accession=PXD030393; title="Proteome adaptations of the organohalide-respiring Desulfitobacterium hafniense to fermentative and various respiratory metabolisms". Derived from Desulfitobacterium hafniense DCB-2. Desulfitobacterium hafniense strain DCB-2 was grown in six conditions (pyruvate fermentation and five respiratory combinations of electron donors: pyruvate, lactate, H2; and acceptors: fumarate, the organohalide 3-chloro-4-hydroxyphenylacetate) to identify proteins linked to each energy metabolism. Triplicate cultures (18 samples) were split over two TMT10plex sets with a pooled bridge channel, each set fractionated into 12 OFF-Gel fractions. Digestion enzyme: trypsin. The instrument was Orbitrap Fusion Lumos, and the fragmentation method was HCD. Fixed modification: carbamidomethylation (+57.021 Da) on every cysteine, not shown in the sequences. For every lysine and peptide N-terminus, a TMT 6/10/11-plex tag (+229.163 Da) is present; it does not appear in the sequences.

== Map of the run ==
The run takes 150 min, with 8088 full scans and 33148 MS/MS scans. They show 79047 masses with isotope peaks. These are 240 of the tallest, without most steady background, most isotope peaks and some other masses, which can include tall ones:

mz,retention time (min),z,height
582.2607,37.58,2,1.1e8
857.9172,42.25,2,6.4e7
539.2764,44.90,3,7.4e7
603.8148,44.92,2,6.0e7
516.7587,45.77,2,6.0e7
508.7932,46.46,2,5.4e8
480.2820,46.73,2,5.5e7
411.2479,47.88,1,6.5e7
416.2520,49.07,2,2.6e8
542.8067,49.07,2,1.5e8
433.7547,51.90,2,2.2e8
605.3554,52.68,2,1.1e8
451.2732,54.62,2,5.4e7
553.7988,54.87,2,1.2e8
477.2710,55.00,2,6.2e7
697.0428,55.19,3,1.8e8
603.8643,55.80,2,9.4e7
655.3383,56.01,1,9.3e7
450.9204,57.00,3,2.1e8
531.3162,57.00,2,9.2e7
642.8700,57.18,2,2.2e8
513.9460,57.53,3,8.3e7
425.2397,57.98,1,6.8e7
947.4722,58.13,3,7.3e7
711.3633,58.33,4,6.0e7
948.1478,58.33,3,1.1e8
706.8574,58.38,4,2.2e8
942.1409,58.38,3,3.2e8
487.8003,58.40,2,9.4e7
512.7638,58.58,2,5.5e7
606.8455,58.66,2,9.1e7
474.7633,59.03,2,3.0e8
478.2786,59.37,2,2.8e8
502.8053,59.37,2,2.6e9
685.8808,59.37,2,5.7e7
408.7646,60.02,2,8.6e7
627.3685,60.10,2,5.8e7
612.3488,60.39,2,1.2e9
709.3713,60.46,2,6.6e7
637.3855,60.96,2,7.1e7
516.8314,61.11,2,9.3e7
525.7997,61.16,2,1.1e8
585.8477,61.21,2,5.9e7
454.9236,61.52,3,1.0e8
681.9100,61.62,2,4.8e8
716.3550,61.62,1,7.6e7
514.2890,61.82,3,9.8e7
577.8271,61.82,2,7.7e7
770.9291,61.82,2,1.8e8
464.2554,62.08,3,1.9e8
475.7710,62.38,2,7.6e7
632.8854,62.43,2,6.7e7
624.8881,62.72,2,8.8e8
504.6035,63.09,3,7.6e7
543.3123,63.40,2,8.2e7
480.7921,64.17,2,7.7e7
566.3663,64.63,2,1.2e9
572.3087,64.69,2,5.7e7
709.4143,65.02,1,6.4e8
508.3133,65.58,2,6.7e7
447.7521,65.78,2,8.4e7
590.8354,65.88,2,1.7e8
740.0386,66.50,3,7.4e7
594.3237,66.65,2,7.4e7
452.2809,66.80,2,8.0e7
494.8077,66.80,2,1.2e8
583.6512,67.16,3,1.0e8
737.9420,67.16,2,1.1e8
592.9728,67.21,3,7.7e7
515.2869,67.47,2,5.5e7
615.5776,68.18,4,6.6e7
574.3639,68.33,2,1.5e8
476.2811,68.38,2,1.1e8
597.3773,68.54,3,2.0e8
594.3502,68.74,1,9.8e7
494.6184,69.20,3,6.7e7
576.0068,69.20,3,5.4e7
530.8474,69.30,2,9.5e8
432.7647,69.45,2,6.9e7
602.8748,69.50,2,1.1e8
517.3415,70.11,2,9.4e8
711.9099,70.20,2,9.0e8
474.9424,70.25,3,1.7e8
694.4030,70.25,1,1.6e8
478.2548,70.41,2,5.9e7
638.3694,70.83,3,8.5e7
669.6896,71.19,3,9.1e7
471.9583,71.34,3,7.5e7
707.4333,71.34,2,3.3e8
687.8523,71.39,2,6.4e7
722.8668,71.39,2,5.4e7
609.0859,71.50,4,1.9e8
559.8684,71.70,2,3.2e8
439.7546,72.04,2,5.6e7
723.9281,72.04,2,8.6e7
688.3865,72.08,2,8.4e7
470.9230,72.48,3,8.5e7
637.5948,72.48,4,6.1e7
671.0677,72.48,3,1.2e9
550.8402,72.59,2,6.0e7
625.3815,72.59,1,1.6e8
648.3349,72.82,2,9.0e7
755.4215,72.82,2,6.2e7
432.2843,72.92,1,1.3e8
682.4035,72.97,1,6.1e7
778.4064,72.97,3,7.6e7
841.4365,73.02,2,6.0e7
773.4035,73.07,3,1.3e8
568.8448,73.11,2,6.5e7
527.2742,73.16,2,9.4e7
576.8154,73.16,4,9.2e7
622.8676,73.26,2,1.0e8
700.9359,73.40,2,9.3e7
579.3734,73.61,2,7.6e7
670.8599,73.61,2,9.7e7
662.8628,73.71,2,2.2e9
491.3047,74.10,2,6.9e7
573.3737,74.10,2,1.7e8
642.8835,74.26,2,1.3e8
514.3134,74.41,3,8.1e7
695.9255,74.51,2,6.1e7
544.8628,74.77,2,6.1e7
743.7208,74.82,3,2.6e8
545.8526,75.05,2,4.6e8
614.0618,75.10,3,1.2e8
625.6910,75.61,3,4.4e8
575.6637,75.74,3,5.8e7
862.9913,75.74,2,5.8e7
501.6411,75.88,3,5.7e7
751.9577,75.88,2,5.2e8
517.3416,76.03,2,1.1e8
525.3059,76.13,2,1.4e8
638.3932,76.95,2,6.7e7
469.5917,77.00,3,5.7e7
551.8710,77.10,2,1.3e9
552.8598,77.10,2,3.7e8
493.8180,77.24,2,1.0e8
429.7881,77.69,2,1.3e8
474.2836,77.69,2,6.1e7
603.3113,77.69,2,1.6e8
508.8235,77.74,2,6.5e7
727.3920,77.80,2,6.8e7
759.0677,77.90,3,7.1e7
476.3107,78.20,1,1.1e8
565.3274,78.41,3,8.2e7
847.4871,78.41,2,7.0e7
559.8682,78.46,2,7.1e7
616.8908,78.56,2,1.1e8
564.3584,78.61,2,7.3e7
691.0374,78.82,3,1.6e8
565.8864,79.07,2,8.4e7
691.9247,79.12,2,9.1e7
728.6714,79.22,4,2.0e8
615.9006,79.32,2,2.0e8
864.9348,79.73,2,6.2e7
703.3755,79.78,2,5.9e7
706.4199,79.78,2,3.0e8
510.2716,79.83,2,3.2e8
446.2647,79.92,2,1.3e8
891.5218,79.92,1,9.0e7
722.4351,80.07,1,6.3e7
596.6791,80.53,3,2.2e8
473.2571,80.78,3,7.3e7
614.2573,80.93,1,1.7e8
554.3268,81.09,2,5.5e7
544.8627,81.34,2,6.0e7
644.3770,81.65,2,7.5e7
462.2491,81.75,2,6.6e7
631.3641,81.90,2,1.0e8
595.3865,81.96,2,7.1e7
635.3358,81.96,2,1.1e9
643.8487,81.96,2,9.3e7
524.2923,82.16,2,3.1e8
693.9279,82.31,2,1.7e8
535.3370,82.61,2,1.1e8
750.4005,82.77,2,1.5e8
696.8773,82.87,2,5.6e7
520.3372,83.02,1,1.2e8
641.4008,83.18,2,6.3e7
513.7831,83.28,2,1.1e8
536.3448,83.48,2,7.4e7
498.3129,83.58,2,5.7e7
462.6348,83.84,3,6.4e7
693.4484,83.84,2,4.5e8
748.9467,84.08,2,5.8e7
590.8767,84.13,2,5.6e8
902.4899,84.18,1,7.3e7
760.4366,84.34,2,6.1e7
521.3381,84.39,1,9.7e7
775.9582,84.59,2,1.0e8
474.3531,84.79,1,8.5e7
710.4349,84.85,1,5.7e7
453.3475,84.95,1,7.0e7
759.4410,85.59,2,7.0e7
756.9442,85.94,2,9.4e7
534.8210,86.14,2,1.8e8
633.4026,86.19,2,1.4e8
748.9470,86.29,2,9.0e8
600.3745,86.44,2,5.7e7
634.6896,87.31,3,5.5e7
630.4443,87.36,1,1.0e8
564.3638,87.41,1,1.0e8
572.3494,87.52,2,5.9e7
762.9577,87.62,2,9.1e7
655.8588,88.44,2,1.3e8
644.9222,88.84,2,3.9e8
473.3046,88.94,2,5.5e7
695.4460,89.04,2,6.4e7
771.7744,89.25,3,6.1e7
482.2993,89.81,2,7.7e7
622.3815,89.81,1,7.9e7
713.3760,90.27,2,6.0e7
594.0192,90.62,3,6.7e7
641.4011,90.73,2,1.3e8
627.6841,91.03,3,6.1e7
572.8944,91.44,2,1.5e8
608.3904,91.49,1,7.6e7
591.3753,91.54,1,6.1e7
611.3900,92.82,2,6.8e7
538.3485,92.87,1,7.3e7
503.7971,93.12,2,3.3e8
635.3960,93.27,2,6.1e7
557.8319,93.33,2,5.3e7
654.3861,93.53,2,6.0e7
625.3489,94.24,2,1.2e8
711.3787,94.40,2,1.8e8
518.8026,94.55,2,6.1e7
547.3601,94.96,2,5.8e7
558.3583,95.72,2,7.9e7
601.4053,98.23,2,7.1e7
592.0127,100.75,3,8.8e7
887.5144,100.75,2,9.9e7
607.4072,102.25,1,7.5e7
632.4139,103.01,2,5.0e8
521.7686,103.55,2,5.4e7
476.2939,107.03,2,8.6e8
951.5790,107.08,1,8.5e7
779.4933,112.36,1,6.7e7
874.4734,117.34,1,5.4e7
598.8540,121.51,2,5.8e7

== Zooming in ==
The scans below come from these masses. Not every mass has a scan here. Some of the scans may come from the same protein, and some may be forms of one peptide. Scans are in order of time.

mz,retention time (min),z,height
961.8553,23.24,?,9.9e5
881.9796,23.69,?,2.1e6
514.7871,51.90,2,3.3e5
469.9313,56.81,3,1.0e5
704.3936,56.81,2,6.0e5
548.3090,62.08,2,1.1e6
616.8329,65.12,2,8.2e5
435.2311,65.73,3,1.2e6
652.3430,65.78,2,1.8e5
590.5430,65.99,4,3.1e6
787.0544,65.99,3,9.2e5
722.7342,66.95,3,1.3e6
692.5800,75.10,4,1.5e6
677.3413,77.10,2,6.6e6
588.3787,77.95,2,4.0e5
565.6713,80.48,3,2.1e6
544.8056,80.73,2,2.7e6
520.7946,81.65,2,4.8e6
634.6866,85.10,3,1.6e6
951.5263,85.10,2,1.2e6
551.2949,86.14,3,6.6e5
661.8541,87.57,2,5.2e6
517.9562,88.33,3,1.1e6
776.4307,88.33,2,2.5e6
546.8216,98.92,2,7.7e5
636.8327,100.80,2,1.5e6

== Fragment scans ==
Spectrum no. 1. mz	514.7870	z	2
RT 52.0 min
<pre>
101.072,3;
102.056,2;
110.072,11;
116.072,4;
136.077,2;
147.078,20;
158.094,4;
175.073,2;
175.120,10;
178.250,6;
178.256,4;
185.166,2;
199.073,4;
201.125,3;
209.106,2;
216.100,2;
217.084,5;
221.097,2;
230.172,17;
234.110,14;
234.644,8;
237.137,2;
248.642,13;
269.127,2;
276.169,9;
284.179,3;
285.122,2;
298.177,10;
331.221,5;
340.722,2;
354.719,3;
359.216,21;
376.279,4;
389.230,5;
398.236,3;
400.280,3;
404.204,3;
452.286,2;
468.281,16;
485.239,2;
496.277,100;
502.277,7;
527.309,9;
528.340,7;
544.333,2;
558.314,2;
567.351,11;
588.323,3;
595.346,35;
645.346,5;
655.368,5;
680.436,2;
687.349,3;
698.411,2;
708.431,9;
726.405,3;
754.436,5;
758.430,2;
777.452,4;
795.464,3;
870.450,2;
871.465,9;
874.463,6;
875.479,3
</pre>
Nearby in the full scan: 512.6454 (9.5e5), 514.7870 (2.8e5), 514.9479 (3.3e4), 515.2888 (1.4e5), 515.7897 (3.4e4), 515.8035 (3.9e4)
Call: EHVLSSQ - confident, 98%
Protein: Oligopeptidase F (Dhaf_3050, B8G012)
Marked peaks: 147.078 = y1, 234.110 = y2, 359.216 = b1, 496.277 = b2, 595.346 = b3, 708.431 = b4, 354.719 = b4^2, 795.464 = b5, 398.236 = b5^2, 216.100 = y2-H2O, 217.084 = y2-NH3, 777.452 = b5-H2O, 389.230 = b5-H2O^2, 331.221 = a1, 468.281 = a2, 567.351 = a3, 680.436 = a4, 175.073 = SS internal, 201.125 = LS internal, 237.137 = HV internal, 101.072 = imm Q, 102.056 = imm E, 110.072 = imm H, 230.172 = tag ion

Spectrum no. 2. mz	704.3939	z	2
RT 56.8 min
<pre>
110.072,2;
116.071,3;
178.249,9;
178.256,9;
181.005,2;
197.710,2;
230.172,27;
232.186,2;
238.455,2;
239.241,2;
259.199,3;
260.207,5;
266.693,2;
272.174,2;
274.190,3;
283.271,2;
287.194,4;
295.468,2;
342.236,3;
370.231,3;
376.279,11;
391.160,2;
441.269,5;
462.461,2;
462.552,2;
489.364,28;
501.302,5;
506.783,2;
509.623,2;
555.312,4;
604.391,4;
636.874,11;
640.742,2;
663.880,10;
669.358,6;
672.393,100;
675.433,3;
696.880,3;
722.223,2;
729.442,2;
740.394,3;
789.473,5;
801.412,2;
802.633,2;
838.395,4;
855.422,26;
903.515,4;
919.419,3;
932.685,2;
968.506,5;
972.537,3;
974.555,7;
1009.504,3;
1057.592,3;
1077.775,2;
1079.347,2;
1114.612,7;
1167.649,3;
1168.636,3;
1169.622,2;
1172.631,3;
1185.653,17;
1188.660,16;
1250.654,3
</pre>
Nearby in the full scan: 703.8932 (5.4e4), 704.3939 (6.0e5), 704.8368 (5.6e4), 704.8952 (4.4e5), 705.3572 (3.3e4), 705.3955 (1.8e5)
Call: GM[+15.9949]ANNADLK - confident, 99%
Protein: Oligopeptidase F (Dhaf_3050, B8G012)
Marked peaks: 376.279 = y1, 489.364 = y2, 604.391 = y3, 675.433 = y4, 789.473 = y5, 903.515 = y6, 974.555 = y7, 287.194 = b1, 919.419 = b7, 1057.592 = y8-CH4SO, 370.231 = b2-CH4SO, 441.269 = b3-CH4SO, 555.312 = b4-CH4SO, 669.358 = b5-CH4SO, 740.394 = b6-CH4SO, 855.422 = b7-CH4SO, 968.506 = b8-CH4SO, 259.199 = a1, 672.393 = prec-CH4SO^2, 230.172 = tag ion

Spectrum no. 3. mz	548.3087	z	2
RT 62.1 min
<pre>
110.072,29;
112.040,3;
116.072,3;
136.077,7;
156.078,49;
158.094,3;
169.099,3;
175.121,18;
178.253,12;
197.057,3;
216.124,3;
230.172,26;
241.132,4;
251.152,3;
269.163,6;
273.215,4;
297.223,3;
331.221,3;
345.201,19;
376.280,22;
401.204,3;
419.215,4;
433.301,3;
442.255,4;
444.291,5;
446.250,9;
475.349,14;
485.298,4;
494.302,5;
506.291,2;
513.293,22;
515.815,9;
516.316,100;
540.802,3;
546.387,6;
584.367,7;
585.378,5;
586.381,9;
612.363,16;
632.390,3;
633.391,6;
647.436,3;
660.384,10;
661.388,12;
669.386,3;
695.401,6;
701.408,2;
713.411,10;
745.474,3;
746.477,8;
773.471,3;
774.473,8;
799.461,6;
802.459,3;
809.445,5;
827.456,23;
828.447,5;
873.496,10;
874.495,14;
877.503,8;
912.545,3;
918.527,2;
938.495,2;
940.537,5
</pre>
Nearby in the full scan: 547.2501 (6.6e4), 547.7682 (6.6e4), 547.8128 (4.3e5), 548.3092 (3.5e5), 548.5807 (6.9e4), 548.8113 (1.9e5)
Call: DPAVTNLH - confident, 99%
Protein: Trimethylamine-N-oxide reductase (Cytochrome c) (Dhaf_4918, B8G0H6)
Marked peaks: 156.078 = y1, 269.163 = y2, 345.201 = b1, 442.255 = b2, 513.293 = b3, 612.363 = b4, 713.411 = b5, 827.456 = b6, 940.537 = b7, 251.152 = y2-H2O, 695.401 = b5-H2O, 809.445 = b6-H2O, 485.298 = a3, 584.367 = a4, 799.461 = a6, 912.545 = a7, 110.072 = imm H, 230.172 = tag ion

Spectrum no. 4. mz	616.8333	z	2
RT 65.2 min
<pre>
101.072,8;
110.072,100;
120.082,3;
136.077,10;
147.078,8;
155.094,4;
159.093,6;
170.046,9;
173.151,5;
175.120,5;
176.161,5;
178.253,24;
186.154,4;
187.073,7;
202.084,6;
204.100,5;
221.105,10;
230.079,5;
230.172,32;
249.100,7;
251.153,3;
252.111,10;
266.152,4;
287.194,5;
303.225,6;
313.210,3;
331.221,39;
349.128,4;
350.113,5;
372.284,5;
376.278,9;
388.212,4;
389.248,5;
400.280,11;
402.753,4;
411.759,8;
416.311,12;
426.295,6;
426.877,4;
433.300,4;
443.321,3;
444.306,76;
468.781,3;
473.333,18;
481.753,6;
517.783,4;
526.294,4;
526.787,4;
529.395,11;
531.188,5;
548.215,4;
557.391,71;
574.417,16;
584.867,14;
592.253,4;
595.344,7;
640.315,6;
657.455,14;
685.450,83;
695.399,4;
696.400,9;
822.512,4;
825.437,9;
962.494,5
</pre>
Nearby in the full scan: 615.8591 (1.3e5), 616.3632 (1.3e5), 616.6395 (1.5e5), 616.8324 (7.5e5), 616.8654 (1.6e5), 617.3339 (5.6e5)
Call: TIIQHNDY - confident, 99%
Protein: NAD-dependent epimerase/dehydratase (Dhaf_0893, B8FY69)
Marked peaks: 548.215 = y4, 331.221 = b1, 444.306 = b2, 557.391 = b3, 685.450 = b4, 822.512 = b5, 411.759 = b5^2, 468.781 = b6^2, 526.294 = b7^2, 531.188 = y4-NH3, 426.295 = b2-H2O, 402.753 = b5-H2O^2, 517.783 = b7-NH3^2, 303.225 = a1, 416.311 = a2, 529.395 = a3, 657.455 = a4, 202.084 = ND-CO internal, 230.079 = ND internal, 252.111 = HN internal, 101.072 = imm Q, 110.072 = imm H, 136.077 = imm Y, 230.172 = tag ion

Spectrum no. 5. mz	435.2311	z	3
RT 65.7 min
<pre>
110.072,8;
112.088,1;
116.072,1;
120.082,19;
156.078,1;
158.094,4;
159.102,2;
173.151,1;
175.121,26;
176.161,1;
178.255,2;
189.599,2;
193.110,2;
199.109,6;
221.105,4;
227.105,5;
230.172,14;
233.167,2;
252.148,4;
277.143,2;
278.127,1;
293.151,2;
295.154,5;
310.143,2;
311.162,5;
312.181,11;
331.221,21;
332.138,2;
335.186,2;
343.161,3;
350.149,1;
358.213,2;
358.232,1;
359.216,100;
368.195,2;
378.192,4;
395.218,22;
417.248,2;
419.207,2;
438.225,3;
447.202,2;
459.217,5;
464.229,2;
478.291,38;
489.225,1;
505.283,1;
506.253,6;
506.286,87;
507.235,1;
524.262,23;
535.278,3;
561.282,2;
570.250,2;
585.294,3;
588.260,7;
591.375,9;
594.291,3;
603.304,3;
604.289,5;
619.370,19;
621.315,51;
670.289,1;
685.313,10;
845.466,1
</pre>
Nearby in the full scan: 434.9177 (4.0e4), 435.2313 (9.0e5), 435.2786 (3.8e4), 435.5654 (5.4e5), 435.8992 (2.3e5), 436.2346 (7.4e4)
Call: EFLPEM[+15.9949]HR - confident, 99%
Protein: Oligopeptidase F (Dhaf_3050, B8G012)
Marked peaks: 175.121 = y1, 312.181 = y2, 459.217 = y3, 588.260 = y4, 685.313 = y5, 343.161 = y5^2, 359.216 = b1, 506.286 = b2, 619.370 = b3, 845.466 = b5, 158.094 = y1-NH3, 295.154 = y2-NH3, 395.218 = y3-CH4SO, 524.262 = y4-CH4SO, 570.250 = y4-H2O, 621.315 = y5-CH4SO, 311.162 = y5-CH4SO^2, 464.229 = y7-H2O^2, 331.221 = a1, 478.291 = a2, 591.375 = a3, 199.109 = PE-CO internal, 227.105 = PE internal, 358.213 = FLP internal, 110.072 = imm H, 112.088 = imm R-NH3, 120.082 = imm F, 230.172 = tag ion

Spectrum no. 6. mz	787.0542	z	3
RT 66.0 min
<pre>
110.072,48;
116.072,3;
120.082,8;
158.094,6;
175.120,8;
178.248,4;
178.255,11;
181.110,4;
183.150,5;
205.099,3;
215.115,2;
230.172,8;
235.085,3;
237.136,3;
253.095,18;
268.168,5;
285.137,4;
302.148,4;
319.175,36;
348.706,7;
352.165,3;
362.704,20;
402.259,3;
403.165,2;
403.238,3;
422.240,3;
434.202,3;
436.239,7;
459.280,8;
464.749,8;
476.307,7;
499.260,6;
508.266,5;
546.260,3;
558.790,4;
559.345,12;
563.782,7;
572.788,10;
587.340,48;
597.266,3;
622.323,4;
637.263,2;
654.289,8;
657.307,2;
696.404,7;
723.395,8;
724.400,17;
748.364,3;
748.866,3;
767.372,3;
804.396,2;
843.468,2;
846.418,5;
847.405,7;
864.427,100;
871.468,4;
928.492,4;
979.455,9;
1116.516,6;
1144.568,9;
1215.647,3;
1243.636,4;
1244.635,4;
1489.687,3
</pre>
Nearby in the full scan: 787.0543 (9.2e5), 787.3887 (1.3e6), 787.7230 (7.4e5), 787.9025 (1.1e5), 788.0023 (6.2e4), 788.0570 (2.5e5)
Call: TAGQHFGSEVHDPIGYDSGR - confident, 99%
Protein: Chorismate synthase (aroC, B8FQ92)
Marked peaks: 175.120 = y1, 319.175 = y3, 434.202 = y4, 597.266 = y5, 654.289 = y6, 767.372 = y7, 864.427 = y8, 979.455 = y9, 1116.516 = y10, 402.259 = b2, 459.280 = b3, 587.340 = b4, 724.400 = b5, 362.704 = b5^2, 871.468 = b6, 436.239 = b6^2, 928.492 = b7, 464.749 = b7^2, 508.266 = b8^2, 1144.568 = b9, 572.788 = b9^2, 1243.636 = b10, 622.323 = b10^2, 748.364 = b12^2, 158.094 = y1-NH3, 215.115 = y2-NH3, 302.148 = y3-NH3, 637.263 = y6-NH3, 846.418 = y8-H2O, 847.405 = y8-NH3, 499.260 = b8-H2O^2, 563.782 = b9-H2O^2, 559.345 = a4, 696.404 = a5, 1215.647 = a10, 205.099 = FG internal, 237.136 = VH internal, 253.095 = HD internal, 268.168 = PIG internal, 285.137 = HF internal, 352.165 = VHD internal, 546.260 = PIGYD internal, 110.072 = imm H, 120.082 = imm F, 230.172 = tag ion, 748.866 = b12^2 isotope, 1244.635 = b10 isotope

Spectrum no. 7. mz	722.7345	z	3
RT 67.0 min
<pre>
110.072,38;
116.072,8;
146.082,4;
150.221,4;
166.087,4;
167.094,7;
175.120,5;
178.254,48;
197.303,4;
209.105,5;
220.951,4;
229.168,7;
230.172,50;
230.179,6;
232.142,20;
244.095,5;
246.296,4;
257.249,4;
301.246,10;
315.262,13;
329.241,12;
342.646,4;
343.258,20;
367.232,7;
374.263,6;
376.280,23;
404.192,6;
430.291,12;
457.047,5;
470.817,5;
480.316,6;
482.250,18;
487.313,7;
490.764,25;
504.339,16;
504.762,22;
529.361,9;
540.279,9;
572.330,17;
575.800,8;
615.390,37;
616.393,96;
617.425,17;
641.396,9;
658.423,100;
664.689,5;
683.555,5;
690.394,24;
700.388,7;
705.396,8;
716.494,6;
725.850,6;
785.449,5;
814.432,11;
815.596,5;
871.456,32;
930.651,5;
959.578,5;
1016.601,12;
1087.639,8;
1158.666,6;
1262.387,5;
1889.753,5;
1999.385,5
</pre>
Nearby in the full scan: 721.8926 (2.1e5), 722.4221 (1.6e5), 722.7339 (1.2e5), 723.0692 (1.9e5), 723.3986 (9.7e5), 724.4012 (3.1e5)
Call: INDQNGHAAGDQVLQK - confident, 99%
Protein: Diguanylate cyclase (Dhaf_3467, B8FQ24)
Marked peaks: 376.280 = y1, 504.339 = y2, 617.425 = y3, 716.494 = y4, 959.578 = y6, 1016.601 = y7, 1087.639 = y8, 343.258 = b1, 572.330 = b3, 700.388 = b4, 814.432 = b5, 871.456 = b6, 504.762 = b7^2, 540.279 = b8^2, 575.800 = b9^2, 725.850 = b12^2, 487.313 = y2-NH3, 315.262 = a1, 244.095 = AGD internal, 110.072 = imm H, 230.172 = tag ion

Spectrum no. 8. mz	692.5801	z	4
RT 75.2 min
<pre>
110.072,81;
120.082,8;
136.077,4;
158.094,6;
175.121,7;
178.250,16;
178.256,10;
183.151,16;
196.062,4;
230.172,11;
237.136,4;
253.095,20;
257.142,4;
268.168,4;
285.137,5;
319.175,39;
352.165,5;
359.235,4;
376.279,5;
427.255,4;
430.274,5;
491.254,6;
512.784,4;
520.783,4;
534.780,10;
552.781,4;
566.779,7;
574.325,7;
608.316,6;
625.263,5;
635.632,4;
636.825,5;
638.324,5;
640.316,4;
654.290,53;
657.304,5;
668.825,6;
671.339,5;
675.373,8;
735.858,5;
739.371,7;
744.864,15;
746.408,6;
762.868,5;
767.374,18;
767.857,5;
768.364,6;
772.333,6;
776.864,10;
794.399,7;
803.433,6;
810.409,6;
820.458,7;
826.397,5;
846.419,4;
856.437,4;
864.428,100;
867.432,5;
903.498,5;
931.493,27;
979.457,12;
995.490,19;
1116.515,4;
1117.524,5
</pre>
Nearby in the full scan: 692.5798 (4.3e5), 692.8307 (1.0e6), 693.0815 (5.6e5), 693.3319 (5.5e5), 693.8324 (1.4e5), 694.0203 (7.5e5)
Relative to scan 6, this peptide measures about 408.15 Da heavier. Recurring here: that scan's y1, y3, y6, y7, y8, y9 and y10. Shifted by that mass, divided by the ion's charge: scan 6's b2 to 810.409 (b6 here), b3 to 867.432 (b7 here), b4 to 995.490 (b8 here), b5^2 to 566.779 (b9^2 here), b6^2 to 640.316 (b10^2 here).
Call: GM[+15.9949]GFTAGQHFGSEVHDPIGYDSGR - confident, 99%
Protein: Chorismate synthase (aroC, B8FQ92)
Marked peaks: 175.121 = y1, 319.175 = y3, 654.290 = y6, 767.374 = y7, 864.428 = y8, 979.457 = y9, 1116.515 = y10, 491.254 = b3, 638.324 = b4, 739.371 = b5, 810.409 = b6, 867.432 = b7, 995.490 = b8, 566.779 = b9^2, 640.316 = b10^2, 668.825 = b11^2, 776.864 = b13^2, 826.397 = b14^2, 158.094 = y1-NH3, 846.419 = y8-H2O, 427.255 = b3-CH4SO, 574.325 = b4-CH4SO, 675.373 = b5-CH4SO, 746.408 = b6-CH4SO, 803.433 = b7-CH4SO, 931.493 = b8-CH4SO, 767.857 = b13-H2O^2, 237.136 = VH internal, 253.095 = HD internal, 257.142 = HF-CO internal, 268.168 = PIG internal, 285.137 = HF internal, 352.165 = VHD internal, 110.072 = imm H, 120.082 = imm F, 136.077 = imm Y, 230.172 = tag ion, 768.364 = b13-H2O^2 isotope, 1117.524 = y10 isotope

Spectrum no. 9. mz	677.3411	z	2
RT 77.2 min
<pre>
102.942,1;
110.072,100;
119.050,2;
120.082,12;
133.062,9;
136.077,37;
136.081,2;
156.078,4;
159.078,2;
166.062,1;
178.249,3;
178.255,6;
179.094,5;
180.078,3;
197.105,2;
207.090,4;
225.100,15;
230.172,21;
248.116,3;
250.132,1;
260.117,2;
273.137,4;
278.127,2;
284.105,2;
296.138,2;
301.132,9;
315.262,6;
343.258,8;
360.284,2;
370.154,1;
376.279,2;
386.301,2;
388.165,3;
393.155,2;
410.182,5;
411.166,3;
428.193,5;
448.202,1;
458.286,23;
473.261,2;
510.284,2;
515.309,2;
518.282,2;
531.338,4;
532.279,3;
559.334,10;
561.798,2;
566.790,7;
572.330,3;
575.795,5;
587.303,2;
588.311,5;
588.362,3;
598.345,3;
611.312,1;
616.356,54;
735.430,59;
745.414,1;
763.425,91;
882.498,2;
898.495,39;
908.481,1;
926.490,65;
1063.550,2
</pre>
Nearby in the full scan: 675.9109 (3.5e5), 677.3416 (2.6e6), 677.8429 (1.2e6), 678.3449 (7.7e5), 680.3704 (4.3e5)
Call: LDTGFYHSAN - confident, 99%
Protein: Diguanylate cyclase (Dhaf_3467, B8FQ24)
Marked peaks: 133.062 = y1, 428.193 = y4, 343.258 = b1, 458.286 = b2, 559.334 = b3, 616.356 = b4, 763.425 = b5, 926.490 = b6, 1063.550 = b7, 532.279 = b7^2, 575.795 = b8^2, 611.312 = b9^2, 410.182 = y4-H2O, 411.166 = y4-NH3, 598.345 = b4-H2O, 745.414 = b5-H2O, 908.481 = b6-H2O, 566.790 = b8-H2O^2, 315.262 = a1, 531.338 = a3, 588.362 = a4, 735.430 = a5, 898.495 = a6, 159.078 = TG internal, 197.105 = HS-CO internal, 207.090 = HS-H2O internal, 225.100 = HS internal, 273.137 = YH-CO internal, 278.127 = HSA-H2O internal, 296.138 = HSA internal, 301.132 = YH internal, 370.154 = YHS-H2O internal, 388.165 = YHS internal, 448.202 = FYH internal, 110.072 = imm H, 120.082 = imm F, 136.077 = imm Y, 230.172 = tag ion

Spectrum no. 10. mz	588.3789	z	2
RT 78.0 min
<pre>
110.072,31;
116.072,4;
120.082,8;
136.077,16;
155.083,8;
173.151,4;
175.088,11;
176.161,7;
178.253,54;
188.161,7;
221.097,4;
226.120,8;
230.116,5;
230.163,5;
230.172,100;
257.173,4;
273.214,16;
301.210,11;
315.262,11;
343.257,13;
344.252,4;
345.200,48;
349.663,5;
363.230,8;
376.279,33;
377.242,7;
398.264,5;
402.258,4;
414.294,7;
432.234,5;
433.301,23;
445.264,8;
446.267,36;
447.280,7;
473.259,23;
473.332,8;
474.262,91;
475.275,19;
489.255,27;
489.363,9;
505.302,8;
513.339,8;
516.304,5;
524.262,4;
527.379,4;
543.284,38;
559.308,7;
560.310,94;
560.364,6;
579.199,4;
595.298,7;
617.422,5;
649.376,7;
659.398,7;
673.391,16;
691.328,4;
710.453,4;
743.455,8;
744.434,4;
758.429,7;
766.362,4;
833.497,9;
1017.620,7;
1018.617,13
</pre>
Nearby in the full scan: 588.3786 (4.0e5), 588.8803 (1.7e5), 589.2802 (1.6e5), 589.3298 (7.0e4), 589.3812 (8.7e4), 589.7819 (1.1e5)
Call: AIIESGK - unlikely, 35%; or something unlisted - likely, 65%
Protein: DNA topoisomerase (ATP-hydrolyzing) (Dhaf_2677, B8FW91), if the peptide is right
Marked peaks: 376.279 = y1, 433.301 = y2, 649.376 = y4, 301.210 = b1, 414.294 = b2, 527.379 = b3, 743.455 = b5, 273.214 = a1, 230.172 = tag ion

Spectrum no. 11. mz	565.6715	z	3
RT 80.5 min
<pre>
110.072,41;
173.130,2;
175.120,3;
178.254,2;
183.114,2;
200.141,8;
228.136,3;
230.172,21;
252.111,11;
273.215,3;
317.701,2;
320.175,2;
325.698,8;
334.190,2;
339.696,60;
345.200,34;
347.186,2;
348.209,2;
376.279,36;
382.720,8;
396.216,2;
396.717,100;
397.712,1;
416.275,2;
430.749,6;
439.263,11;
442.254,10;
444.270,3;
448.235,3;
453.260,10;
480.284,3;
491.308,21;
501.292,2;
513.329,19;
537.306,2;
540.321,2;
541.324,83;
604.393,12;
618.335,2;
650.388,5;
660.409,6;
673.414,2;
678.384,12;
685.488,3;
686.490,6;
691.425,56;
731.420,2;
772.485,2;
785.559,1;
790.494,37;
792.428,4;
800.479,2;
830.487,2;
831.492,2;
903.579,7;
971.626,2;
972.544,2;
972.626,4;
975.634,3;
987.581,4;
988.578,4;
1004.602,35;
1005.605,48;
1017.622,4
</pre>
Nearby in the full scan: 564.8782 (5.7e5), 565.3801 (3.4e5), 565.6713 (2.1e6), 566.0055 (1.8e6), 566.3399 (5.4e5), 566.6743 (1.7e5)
Call: DPVHNIVSIDK - confident, 99%
Protein: Metal dependent phosphohydrolase (Dhaf_4439, B8FVP2)
Marked peaks: 376.279 = y1, 491.308 = y2, 604.393 = y3, 691.425 = y4, 790.494 = y5, 903.579 = y6, 1017.622 = y7, 345.200 = b1, 442.254 = b2, 541.324 = b3, 678.384 = b4, 339.696 = b4^2, 792.428 = b5, 396.717 = b5^2, 453.260 = b6^2, 673.414 = y4-H2O, 772.485 = y5-H2O, 537.306 = b8-H2O^2, 513.329 = a3, 650.388 = a4, 200.141 = NI-CO internal, 228.136 = NI internal, 252.111 = HN internal, 334.190 = PVH internal, 448.235 = PVHN internal, 110.072 = imm H, 230.172 = tag ion

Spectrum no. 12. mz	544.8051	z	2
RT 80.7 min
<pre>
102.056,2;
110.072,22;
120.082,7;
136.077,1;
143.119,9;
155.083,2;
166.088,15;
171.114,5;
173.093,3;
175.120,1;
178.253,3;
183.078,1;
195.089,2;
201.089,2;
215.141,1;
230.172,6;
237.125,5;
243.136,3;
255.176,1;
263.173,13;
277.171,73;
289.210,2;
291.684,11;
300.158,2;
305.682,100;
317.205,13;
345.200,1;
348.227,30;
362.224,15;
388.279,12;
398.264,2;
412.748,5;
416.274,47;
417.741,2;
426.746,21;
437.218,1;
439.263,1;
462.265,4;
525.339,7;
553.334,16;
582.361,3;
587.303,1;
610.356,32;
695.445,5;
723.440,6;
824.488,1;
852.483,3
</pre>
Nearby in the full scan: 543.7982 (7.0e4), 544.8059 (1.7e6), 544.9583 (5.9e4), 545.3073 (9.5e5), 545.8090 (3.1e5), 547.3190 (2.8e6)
Call: SVHGLEAF - confident, 99%
Protein: Trimethylamine-N-oxide reductase (Cytochrome c) (Dhaf_4918, B8G0H6)
Marked peaks: 166.088 = y1, 237.125 = y2, 317.205 = b1, 416.274 = b2, 553.334 = b3, 610.356 = b4, 305.682 = b4^2, 723.440 = b5, 362.224 = b5^2, 852.483 = b6, 426.746 = b6^2, 462.265 = b7^2, 398.264 = b2-H2O, 417.741 = b6-H2O^2, 289.210 = a1, 388.279 = a2, 525.339 = a3, 582.361 = a4, 695.445 = a5, 824.488 = a6, 143.119 = GL-CO internal, 171.114 = GL internal, 173.093 = EA-CO internal, 183.078 = EA-H2O internal, 195.089 = HG internal, 201.089 = EA internal, 215.141 = LE-CO internal, 243.136 = LE internal, 300.158 = GLE internal, 437.218 = HGLE internal, 102.056 = imm E, 110.072 = imm H, 120.082 = imm F, 230.172 = tag ion

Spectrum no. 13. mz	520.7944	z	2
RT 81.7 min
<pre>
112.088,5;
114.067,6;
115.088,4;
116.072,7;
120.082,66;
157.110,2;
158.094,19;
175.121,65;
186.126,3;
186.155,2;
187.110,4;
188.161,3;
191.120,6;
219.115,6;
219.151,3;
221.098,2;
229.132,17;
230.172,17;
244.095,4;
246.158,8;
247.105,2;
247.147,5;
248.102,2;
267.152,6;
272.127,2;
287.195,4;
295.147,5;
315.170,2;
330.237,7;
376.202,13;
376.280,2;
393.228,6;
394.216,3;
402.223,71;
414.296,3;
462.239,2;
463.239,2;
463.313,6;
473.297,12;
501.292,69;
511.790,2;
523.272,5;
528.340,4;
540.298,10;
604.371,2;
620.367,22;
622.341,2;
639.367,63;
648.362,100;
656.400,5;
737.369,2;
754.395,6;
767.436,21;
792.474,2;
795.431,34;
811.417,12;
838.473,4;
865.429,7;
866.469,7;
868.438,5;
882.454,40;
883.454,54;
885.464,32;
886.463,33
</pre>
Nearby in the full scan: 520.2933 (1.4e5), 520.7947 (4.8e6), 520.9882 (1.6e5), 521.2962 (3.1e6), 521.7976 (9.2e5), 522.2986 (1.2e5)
Call: GDVFFAR - confident, 99%
Protein: Oligopeptidase F (Dhaf_3050, B8G012)
Marked peaks: 175.121 = y1, 246.158 = y2, 393.228 = y3, 540.298 = y4, 639.367 = y5, 754.395 = y6, 287.195 = b1, 402.223 = b2, 501.292 = b3, 648.362 = b4, 795.431 = b5, 866.469 = b6, 157.110 = y1-H2O, 158.094 = y1-NH3, 229.132 = y2-NH3, 376.202 = y3-NH3, 523.272 = y4-NH3, 622.341 = y5-NH3, 737.369 = y6-NH3, 473.297 = a3, 620.367 = a4, 767.436 = a5, 838.473 = a6, 511.790 = prec-H2O^2, 191.120 = FA-CO internal, 219.115 = FA internal, 219.151 = VF-CO internal, 247.147 = VF internal, 267.152 = FF-CO internal, 295.147 = FF internal, 394.216 = VFF internal, 112.088 = imm R-NH3, 120.082 = imm F, 230.172 = tag ion

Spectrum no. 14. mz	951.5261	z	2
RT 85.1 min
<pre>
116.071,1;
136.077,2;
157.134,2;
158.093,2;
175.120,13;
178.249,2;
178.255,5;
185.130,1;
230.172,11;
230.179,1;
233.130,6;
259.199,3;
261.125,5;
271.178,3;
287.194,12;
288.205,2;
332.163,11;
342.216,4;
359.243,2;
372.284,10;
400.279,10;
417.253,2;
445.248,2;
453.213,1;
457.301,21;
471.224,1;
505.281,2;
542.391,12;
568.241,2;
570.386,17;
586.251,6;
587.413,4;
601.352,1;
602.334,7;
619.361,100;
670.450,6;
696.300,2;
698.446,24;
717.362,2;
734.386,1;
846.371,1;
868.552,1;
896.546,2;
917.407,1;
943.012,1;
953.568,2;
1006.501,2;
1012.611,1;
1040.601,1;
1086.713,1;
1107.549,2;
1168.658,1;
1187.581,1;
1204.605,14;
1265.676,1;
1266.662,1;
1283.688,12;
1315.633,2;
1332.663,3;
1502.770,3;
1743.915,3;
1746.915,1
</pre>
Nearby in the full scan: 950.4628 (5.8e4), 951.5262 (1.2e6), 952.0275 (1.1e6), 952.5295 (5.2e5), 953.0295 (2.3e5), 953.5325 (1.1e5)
Call: GIGIQPTGSQDPYALR - confident, 99%
Protein: Glycine--tRNA ligase beta subunit (glyS, B8FUJ0)
Marked peaks: 175.120 = y1, 288.205 = y2, 359.243 = y3, 619.361 = y5, 734.386 = y6, 1006.501 = y9, 1107.549 = y10, 1204.605 = y11, 1332.663 = y12, 1502.770 = y14, 287.194 = b1, 400.279 = b2, 457.301 = b3, 570.386 = b4, 698.446 = b5, 896.546 = b7, 953.568 = b8, 1040.601 = b9, 1168.658 = b10, 1283.688 = b11, 158.093 = y1-NH3, 271.178 = y2-NH3, 342.216 = y3-NH3, 505.281 = y4-NH3, 602.334 = y5-NH3, 717.362 = y6-NH3, 1187.581 = y11-NH3, 1315.633 = y12-NH3, 1265.676 = b11-H2O, 1266.662 = b11-NH3, 259.199 = a1, 372.284 = a2, 542.391 = a4, 670.450 = a5, 868.552 = a7, 1012.611 = a9, 943.012 = prec-NH3^2, 157.134 = AL-CO internal, 185.130 = AL internal, 233.130 = PY-CO internal, 261.125 = PY internal, 332.163 = PYA internal, 445.248 = PYAL internal, 471.224 = PTGSQ internal, 586.251 = PTGSQD internal, 136.077 = imm Y, 230.172 = tag ion

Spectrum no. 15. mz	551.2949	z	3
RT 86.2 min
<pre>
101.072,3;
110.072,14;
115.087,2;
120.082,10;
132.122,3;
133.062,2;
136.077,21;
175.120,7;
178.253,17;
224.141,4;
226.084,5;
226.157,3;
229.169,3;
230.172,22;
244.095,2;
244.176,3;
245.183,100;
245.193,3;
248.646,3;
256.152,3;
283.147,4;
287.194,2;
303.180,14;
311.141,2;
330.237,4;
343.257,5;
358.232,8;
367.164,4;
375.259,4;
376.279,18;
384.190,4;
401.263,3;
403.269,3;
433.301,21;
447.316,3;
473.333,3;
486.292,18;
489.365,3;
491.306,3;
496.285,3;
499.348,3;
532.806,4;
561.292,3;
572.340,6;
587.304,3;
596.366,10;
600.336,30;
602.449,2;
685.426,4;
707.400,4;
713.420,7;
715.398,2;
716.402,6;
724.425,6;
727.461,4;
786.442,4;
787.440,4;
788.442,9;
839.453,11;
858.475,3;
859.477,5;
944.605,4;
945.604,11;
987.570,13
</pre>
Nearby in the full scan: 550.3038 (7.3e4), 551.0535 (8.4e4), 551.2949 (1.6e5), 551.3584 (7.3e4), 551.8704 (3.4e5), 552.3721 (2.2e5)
Call: none found

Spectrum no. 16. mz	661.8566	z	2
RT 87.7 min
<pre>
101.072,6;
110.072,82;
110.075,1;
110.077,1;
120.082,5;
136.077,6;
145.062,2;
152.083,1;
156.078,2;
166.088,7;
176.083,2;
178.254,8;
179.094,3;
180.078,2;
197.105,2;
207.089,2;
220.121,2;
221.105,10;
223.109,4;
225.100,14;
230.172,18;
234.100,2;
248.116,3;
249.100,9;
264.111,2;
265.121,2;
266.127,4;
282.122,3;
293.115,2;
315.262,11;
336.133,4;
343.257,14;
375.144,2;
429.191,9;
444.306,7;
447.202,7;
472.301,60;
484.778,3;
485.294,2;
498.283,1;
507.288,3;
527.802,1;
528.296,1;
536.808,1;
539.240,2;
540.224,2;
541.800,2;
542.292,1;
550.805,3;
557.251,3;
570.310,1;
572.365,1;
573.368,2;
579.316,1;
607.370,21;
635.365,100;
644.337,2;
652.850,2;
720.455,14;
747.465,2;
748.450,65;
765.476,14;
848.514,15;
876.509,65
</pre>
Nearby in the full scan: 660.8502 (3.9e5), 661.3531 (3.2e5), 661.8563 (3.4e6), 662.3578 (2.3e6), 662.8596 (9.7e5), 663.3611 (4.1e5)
Call: IEYIQHSGF - confident, 99%
Protein: Hydrolase (Dhaf_4886, B8G0E4)
Marked peaks: 166.088 = y1, 223.109 = y2, 447.202 = y4, 343.257 = b1, 472.301 = b2, 635.365 = b3, 748.450 = b4, 876.509 = b5, 507.288 = b6^2, 550.805 = b7^2, 579.316 = b8^2, 429.191 = y4-H2O, 557.251 = y5-H2O, 498.283 = b6-H2O^2, 541.800 = b7-H2O^2, 542.292 = b7-NH3^2, 570.310 = b8-H2O^2, 315.262 = a1, 444.306 = a2, 607.370 = a3, 720.455 = a4, 848.514 = a5, 652.850 = prec-H2O^2, 145.062 = SG internal, 197.105 = HS-CO internal, 207.089 = HS-H2O internal, 225.100 = HS internal, 264.111 = HSG-H2O internal, 265.121 = EY-CO internal, 266.127 = QH internal, 282.122 = HSG internal, 293.115 = EY internal, 101.072 = imm Q, 110.072 = imm H, 120.082 = imm F, 136.077 = imm Y, 230.172 = tag ion

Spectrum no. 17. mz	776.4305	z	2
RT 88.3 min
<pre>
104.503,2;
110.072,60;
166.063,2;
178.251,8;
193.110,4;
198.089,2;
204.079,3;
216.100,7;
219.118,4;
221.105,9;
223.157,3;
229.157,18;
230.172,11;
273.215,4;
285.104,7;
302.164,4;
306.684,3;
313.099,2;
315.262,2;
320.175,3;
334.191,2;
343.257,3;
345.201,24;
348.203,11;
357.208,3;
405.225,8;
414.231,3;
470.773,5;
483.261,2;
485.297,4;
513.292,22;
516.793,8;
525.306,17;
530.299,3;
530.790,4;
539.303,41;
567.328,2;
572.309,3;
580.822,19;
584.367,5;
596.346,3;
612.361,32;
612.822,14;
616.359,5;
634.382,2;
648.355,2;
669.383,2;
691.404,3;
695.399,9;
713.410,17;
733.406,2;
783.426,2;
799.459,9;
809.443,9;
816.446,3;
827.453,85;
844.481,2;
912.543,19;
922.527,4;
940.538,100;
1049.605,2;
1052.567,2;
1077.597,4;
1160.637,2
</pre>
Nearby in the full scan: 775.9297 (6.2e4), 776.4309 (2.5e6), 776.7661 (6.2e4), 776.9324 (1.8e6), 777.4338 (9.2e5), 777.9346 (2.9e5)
Relative to scan 3, this peptide measures about 456.24 Da heavier. Shared peaks include scan 3's b1, b3, b4, b5, b6 and b7.
Call: DPAVTNLHM[+15.9949]VPL - confident, 99%
Protein: Trimethylamine-N-oxide reductase (Cytochrome c) (Dhaf_4918, B8G0H6)
Marked peaks: 229.157 = y2, 345.201 = b1, 513.292 = b3, 612.361 = b4, 713.410 = b5, 827.453 = b6, 940.538 = b7, 1077.597 = b8, 539.303 = b8^2, 612.822 = b9^2, 695.399 = b5-H2O, 809.443 = b6-H2O, 922.527 = b7-H2O, 530.299 = b8-H2O^2, 530.790 = b8-NH3^2, 1160.637 = b9-CH4SO, 485.297 = a3, 584.367 = a4, 799.459 = a6, 912.543 = a7, 1049.605 = a8, 198.089 = TN-H2O internal, 216.100 = TN internal, 285.104 = HM[+15.9949] internal, 483.261 = PAVTN internal, 596.346 = PAVTNL internal, 110.072 = imm H, 230.172 = tag ion

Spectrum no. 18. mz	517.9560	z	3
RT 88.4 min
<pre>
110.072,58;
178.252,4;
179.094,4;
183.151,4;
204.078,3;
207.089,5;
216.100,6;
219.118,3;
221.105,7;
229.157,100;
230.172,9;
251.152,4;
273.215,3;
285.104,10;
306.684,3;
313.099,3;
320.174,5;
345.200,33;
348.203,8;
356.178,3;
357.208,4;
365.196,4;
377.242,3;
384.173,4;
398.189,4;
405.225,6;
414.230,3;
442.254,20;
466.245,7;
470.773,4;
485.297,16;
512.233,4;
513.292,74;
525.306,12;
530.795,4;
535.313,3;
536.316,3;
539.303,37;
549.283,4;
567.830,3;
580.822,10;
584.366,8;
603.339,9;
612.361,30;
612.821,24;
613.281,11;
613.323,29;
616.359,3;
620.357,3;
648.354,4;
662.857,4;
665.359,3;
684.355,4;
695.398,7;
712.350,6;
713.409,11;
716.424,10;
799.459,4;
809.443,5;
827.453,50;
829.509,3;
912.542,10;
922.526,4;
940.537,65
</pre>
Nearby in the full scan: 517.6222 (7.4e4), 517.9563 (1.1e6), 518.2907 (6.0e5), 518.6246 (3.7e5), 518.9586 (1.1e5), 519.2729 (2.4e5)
Same neutral mass as scan 17, in a different charge state and at about the same time. Shared peaks include scan 17's b3, b4, b5, b6, b7, b8^2, b9^2 and y2.
Call: DPAVTNLHM[+15.9949]VPL - confident, 98%
Protein: Trimethylamine-N-oxide reductase (Cytochrome c) (Dhaf_4918, B8G0H6)
Marked peaks: 229.157 = y2, 345.200 = b1, 442.254 = b2, 513.292 = b3, 612.361 = b4, 713.409 = b5, 827.453 = b6, 940.537 = b7, 539.303 = b8^2, 612.821 = b9^2, 695.398 = b5-H2O, 809.443 = b6-H2O, 922.526 = b7-H2O, 530.795 = b8-NH3^2, 485.297 = a3, 584.366 = a4, 799.459 = a6, 912.542 = a7, 216.100 = TN internal, 251.152 = LH internal, 285.104 = HM[+15.9949] internal, 365.196 = NLH internal, 384.173 = HM[+15.9949]V internal, 398.189 = LHM[+15.9949] internal, 466.245 = TNLH internal, 512.233 = NLHM[+15.9949] internal, 110.072 = imm H, 230.172 = tag ion, 613.323 = b9^2 isotope

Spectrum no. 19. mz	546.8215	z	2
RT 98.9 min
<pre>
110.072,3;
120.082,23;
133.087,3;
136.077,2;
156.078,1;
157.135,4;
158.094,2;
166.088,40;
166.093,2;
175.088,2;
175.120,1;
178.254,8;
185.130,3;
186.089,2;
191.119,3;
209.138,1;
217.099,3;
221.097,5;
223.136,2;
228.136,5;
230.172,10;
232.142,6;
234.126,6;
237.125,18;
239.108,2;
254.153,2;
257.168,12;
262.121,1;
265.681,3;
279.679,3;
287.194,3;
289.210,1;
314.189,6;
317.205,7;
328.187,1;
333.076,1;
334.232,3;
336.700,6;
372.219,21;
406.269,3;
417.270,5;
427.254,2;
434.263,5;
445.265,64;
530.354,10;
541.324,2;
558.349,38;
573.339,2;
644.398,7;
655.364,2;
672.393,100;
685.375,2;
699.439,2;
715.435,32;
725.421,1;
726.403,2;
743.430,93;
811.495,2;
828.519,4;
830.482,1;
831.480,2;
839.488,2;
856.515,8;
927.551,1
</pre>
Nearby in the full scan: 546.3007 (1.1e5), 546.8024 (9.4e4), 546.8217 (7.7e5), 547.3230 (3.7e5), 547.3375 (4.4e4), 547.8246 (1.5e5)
Call: SQINAIAF - confident, 99%
Protein: DNA topoisomerase (ATP-hydrolyzing) (Dhaf_2677, B8FW91)
Marked peaks: 166.088 = y1, 237.125 = y2, 317.205 = b1, 445.265 = b2, 558.349 = b3, 672.393 = b4, 743.430 = b5, 856.515 = b6, 927.551 = b7, 427.254 = b2-H2O, 541.324 = b3-NH3, 655.364 = b4-NH3, 725.421 = b5-H2O, 726.403 = b5-NH3, 839.488 = b6-NH3, 289.210 = a1, 417.270 = a2, 530.354 = a3, 644.398 = a4, 715.435 = a5, 828.519 = a6, 157.135 = AI-CO internal, 158.094 = NA-CO internal, 185.130 = AI internal, 186.089 = NA internal, 228.136 = IN internal, 120.082 = imm F, 230.172 = tag ion

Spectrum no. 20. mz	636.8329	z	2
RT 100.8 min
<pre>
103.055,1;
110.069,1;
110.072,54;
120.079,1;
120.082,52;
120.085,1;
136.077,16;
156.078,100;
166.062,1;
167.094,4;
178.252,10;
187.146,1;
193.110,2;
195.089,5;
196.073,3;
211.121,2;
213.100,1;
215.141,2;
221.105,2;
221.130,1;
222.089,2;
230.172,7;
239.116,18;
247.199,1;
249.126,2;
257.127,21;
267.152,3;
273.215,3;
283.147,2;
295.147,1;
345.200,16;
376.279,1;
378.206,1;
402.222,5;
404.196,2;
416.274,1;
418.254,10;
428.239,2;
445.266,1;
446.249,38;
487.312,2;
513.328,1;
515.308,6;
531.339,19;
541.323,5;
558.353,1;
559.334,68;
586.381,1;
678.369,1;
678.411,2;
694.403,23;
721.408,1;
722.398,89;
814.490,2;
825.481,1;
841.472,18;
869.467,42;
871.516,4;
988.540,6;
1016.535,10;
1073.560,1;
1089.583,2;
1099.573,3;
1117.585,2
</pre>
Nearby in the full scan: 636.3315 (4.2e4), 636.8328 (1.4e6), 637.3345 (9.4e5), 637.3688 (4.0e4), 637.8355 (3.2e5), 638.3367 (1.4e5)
Call: DTLYFFTH - confident, 99%
Protein: DNA topoisomerase (ATP-hydrolyzing) (Dhaf_2677, B8FW91)
Marked peaks: 156.078 = y1, 257.127 = y2, 404.196 = y3, 345.200 = b1, 446.249 = b2, 559.334 = b3, 722.398 = b4, 869.467 = b5, 1016.535 = b6, 1117.585 = b7, 239.116 = y2-H2O, 428.239 = b2-H2O, 541.323 = b3-H2O, 1099.573 = b7-H2O, 418.254 = a2, 531.339 = a3, 694.403 = a4, 841.472 = a5, 988.540 = a6, 187.146 = TL-CO internal, 215.141 = TL internal, 221.130 = FT-CO internal, 249.126 = FT internal, 267.152 = FF-CO internal, 295.147 = FF internal, 378.206 = TLY internal, 110.072 = imm H, 120.082 = imm F, 136.077 = imm Y, 230.172 = tag ion

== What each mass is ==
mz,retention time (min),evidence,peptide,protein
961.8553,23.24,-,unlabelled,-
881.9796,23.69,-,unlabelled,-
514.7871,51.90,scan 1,EHVLSSQ,Oligopeptidase F (B8G012)
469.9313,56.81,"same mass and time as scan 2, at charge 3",GM[+15.9949]ANNADLK,Oligopeptidase F (B8G012)
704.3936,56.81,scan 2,GM[+15.9949]ANNADLK,Oligopeptidase F (B8G012)
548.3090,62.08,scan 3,DPAVTNLH,Trimethylamine-N-oxide reductase (Cytochrome c) (B8G0H6)
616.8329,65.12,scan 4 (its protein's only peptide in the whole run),TIIQHNDY,NAD-dependent epimerase/dehydratase (B8FY69) (rests on one peptide)
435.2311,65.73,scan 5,EFLPEM[+15.9949]HR,Oligopeptidase F (B8G012)
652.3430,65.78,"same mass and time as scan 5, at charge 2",EFLPEM[+15.9949]HR,Oligopeptidase F (B8G012)
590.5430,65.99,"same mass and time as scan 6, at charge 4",TAGQHFGSEVHDPIGYDSGR,aroC
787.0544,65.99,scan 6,TAGQHFGSEVHDPIGYDSGR,aroC
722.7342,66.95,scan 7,INDQNGHAAGDQVLQK,Diguanylate cyclase (B8FQ24)
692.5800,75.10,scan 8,GM[+15.9949]GFTAGQHFGSEVHDPIGYDSGR,aroC
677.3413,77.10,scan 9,LDTGFYHSAN,Diguanylate cyclase (B8FQ24)
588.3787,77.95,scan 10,AIIESGK (only a guess),"DNA topoisomerase (ATP-hydrolyzing) (B8FW91), if the peptide is right"
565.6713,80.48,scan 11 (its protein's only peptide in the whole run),DPVHNIVSIDK,Metal dependent phosphohydrolase (B8FVP2) (rests on one peptide)
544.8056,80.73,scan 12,SVHGLEAF,Trimethylamine-N-oxide reductase (Cytochrome c) (B8G0H6)
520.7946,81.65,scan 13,GDVFFAR,Oligopeptidase F (B8G012)
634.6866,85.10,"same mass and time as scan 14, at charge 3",GIGIQPTGSQDPYALR,glyS
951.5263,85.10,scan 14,GIGIQPTGSQDPYALR,glyS
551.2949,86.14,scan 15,unlabelled,-
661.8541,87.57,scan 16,IEYIQHSGF,Hydrolase (B8G0E4)
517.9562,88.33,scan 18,DPAVTNLHM[+15.9949]VPL,Trimethylamine-N-oxide reductase (Cytochrome c) (B8G0H6)
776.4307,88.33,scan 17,DPAVTNLHM[+15.9949]VPL,Trimethylamine-N-oxide reductase (Cytochrome c) (B8G0H6)
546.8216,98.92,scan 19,SQINAIAF,DNA topoisomerase (ATP-hydrolyzing) (B8FW91)
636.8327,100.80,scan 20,DTLYFFTH,DNA topoisomerase (ATP-hydrolyzing) (B8FW91)

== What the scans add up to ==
- Scans 1, 2, 5 and 13: 4 peptides of Oligopeptidase F (Dhaf_3050, B8G012). These scans cover residues 150-156, 176-184, 243-249 and 280-287 of its 599 residues.
- Scans 3, 12, 17 and 18: 3 peptides of Trimethylamine-N-oxide reductase (Cytochrome c) (Dhaf_4918, B8G0H6). These scans cover residues 168-179 and 240-247 of its 668 residues.
- Scans 6 and 8: 2 peptides of Chorismate synthase (aroC, B8FQ92). These scans cover residues 253-276 of its 382 residues.
- Scans 7 and 9: 2 peptides of Diguanylate cyclase (Dhaf_3467, B8FQ24). These scans cover residues 53-62 and 167-182 of its 284 residues.
- Scans 19 and 20: 2 peptides of DNA topoisomerase (ATP-hydrolyzing) (Dhaf_2677, B8FW91). These scans cover residues 528-535 and 553-560 of its 808 residues. Scan 10 may belong here too.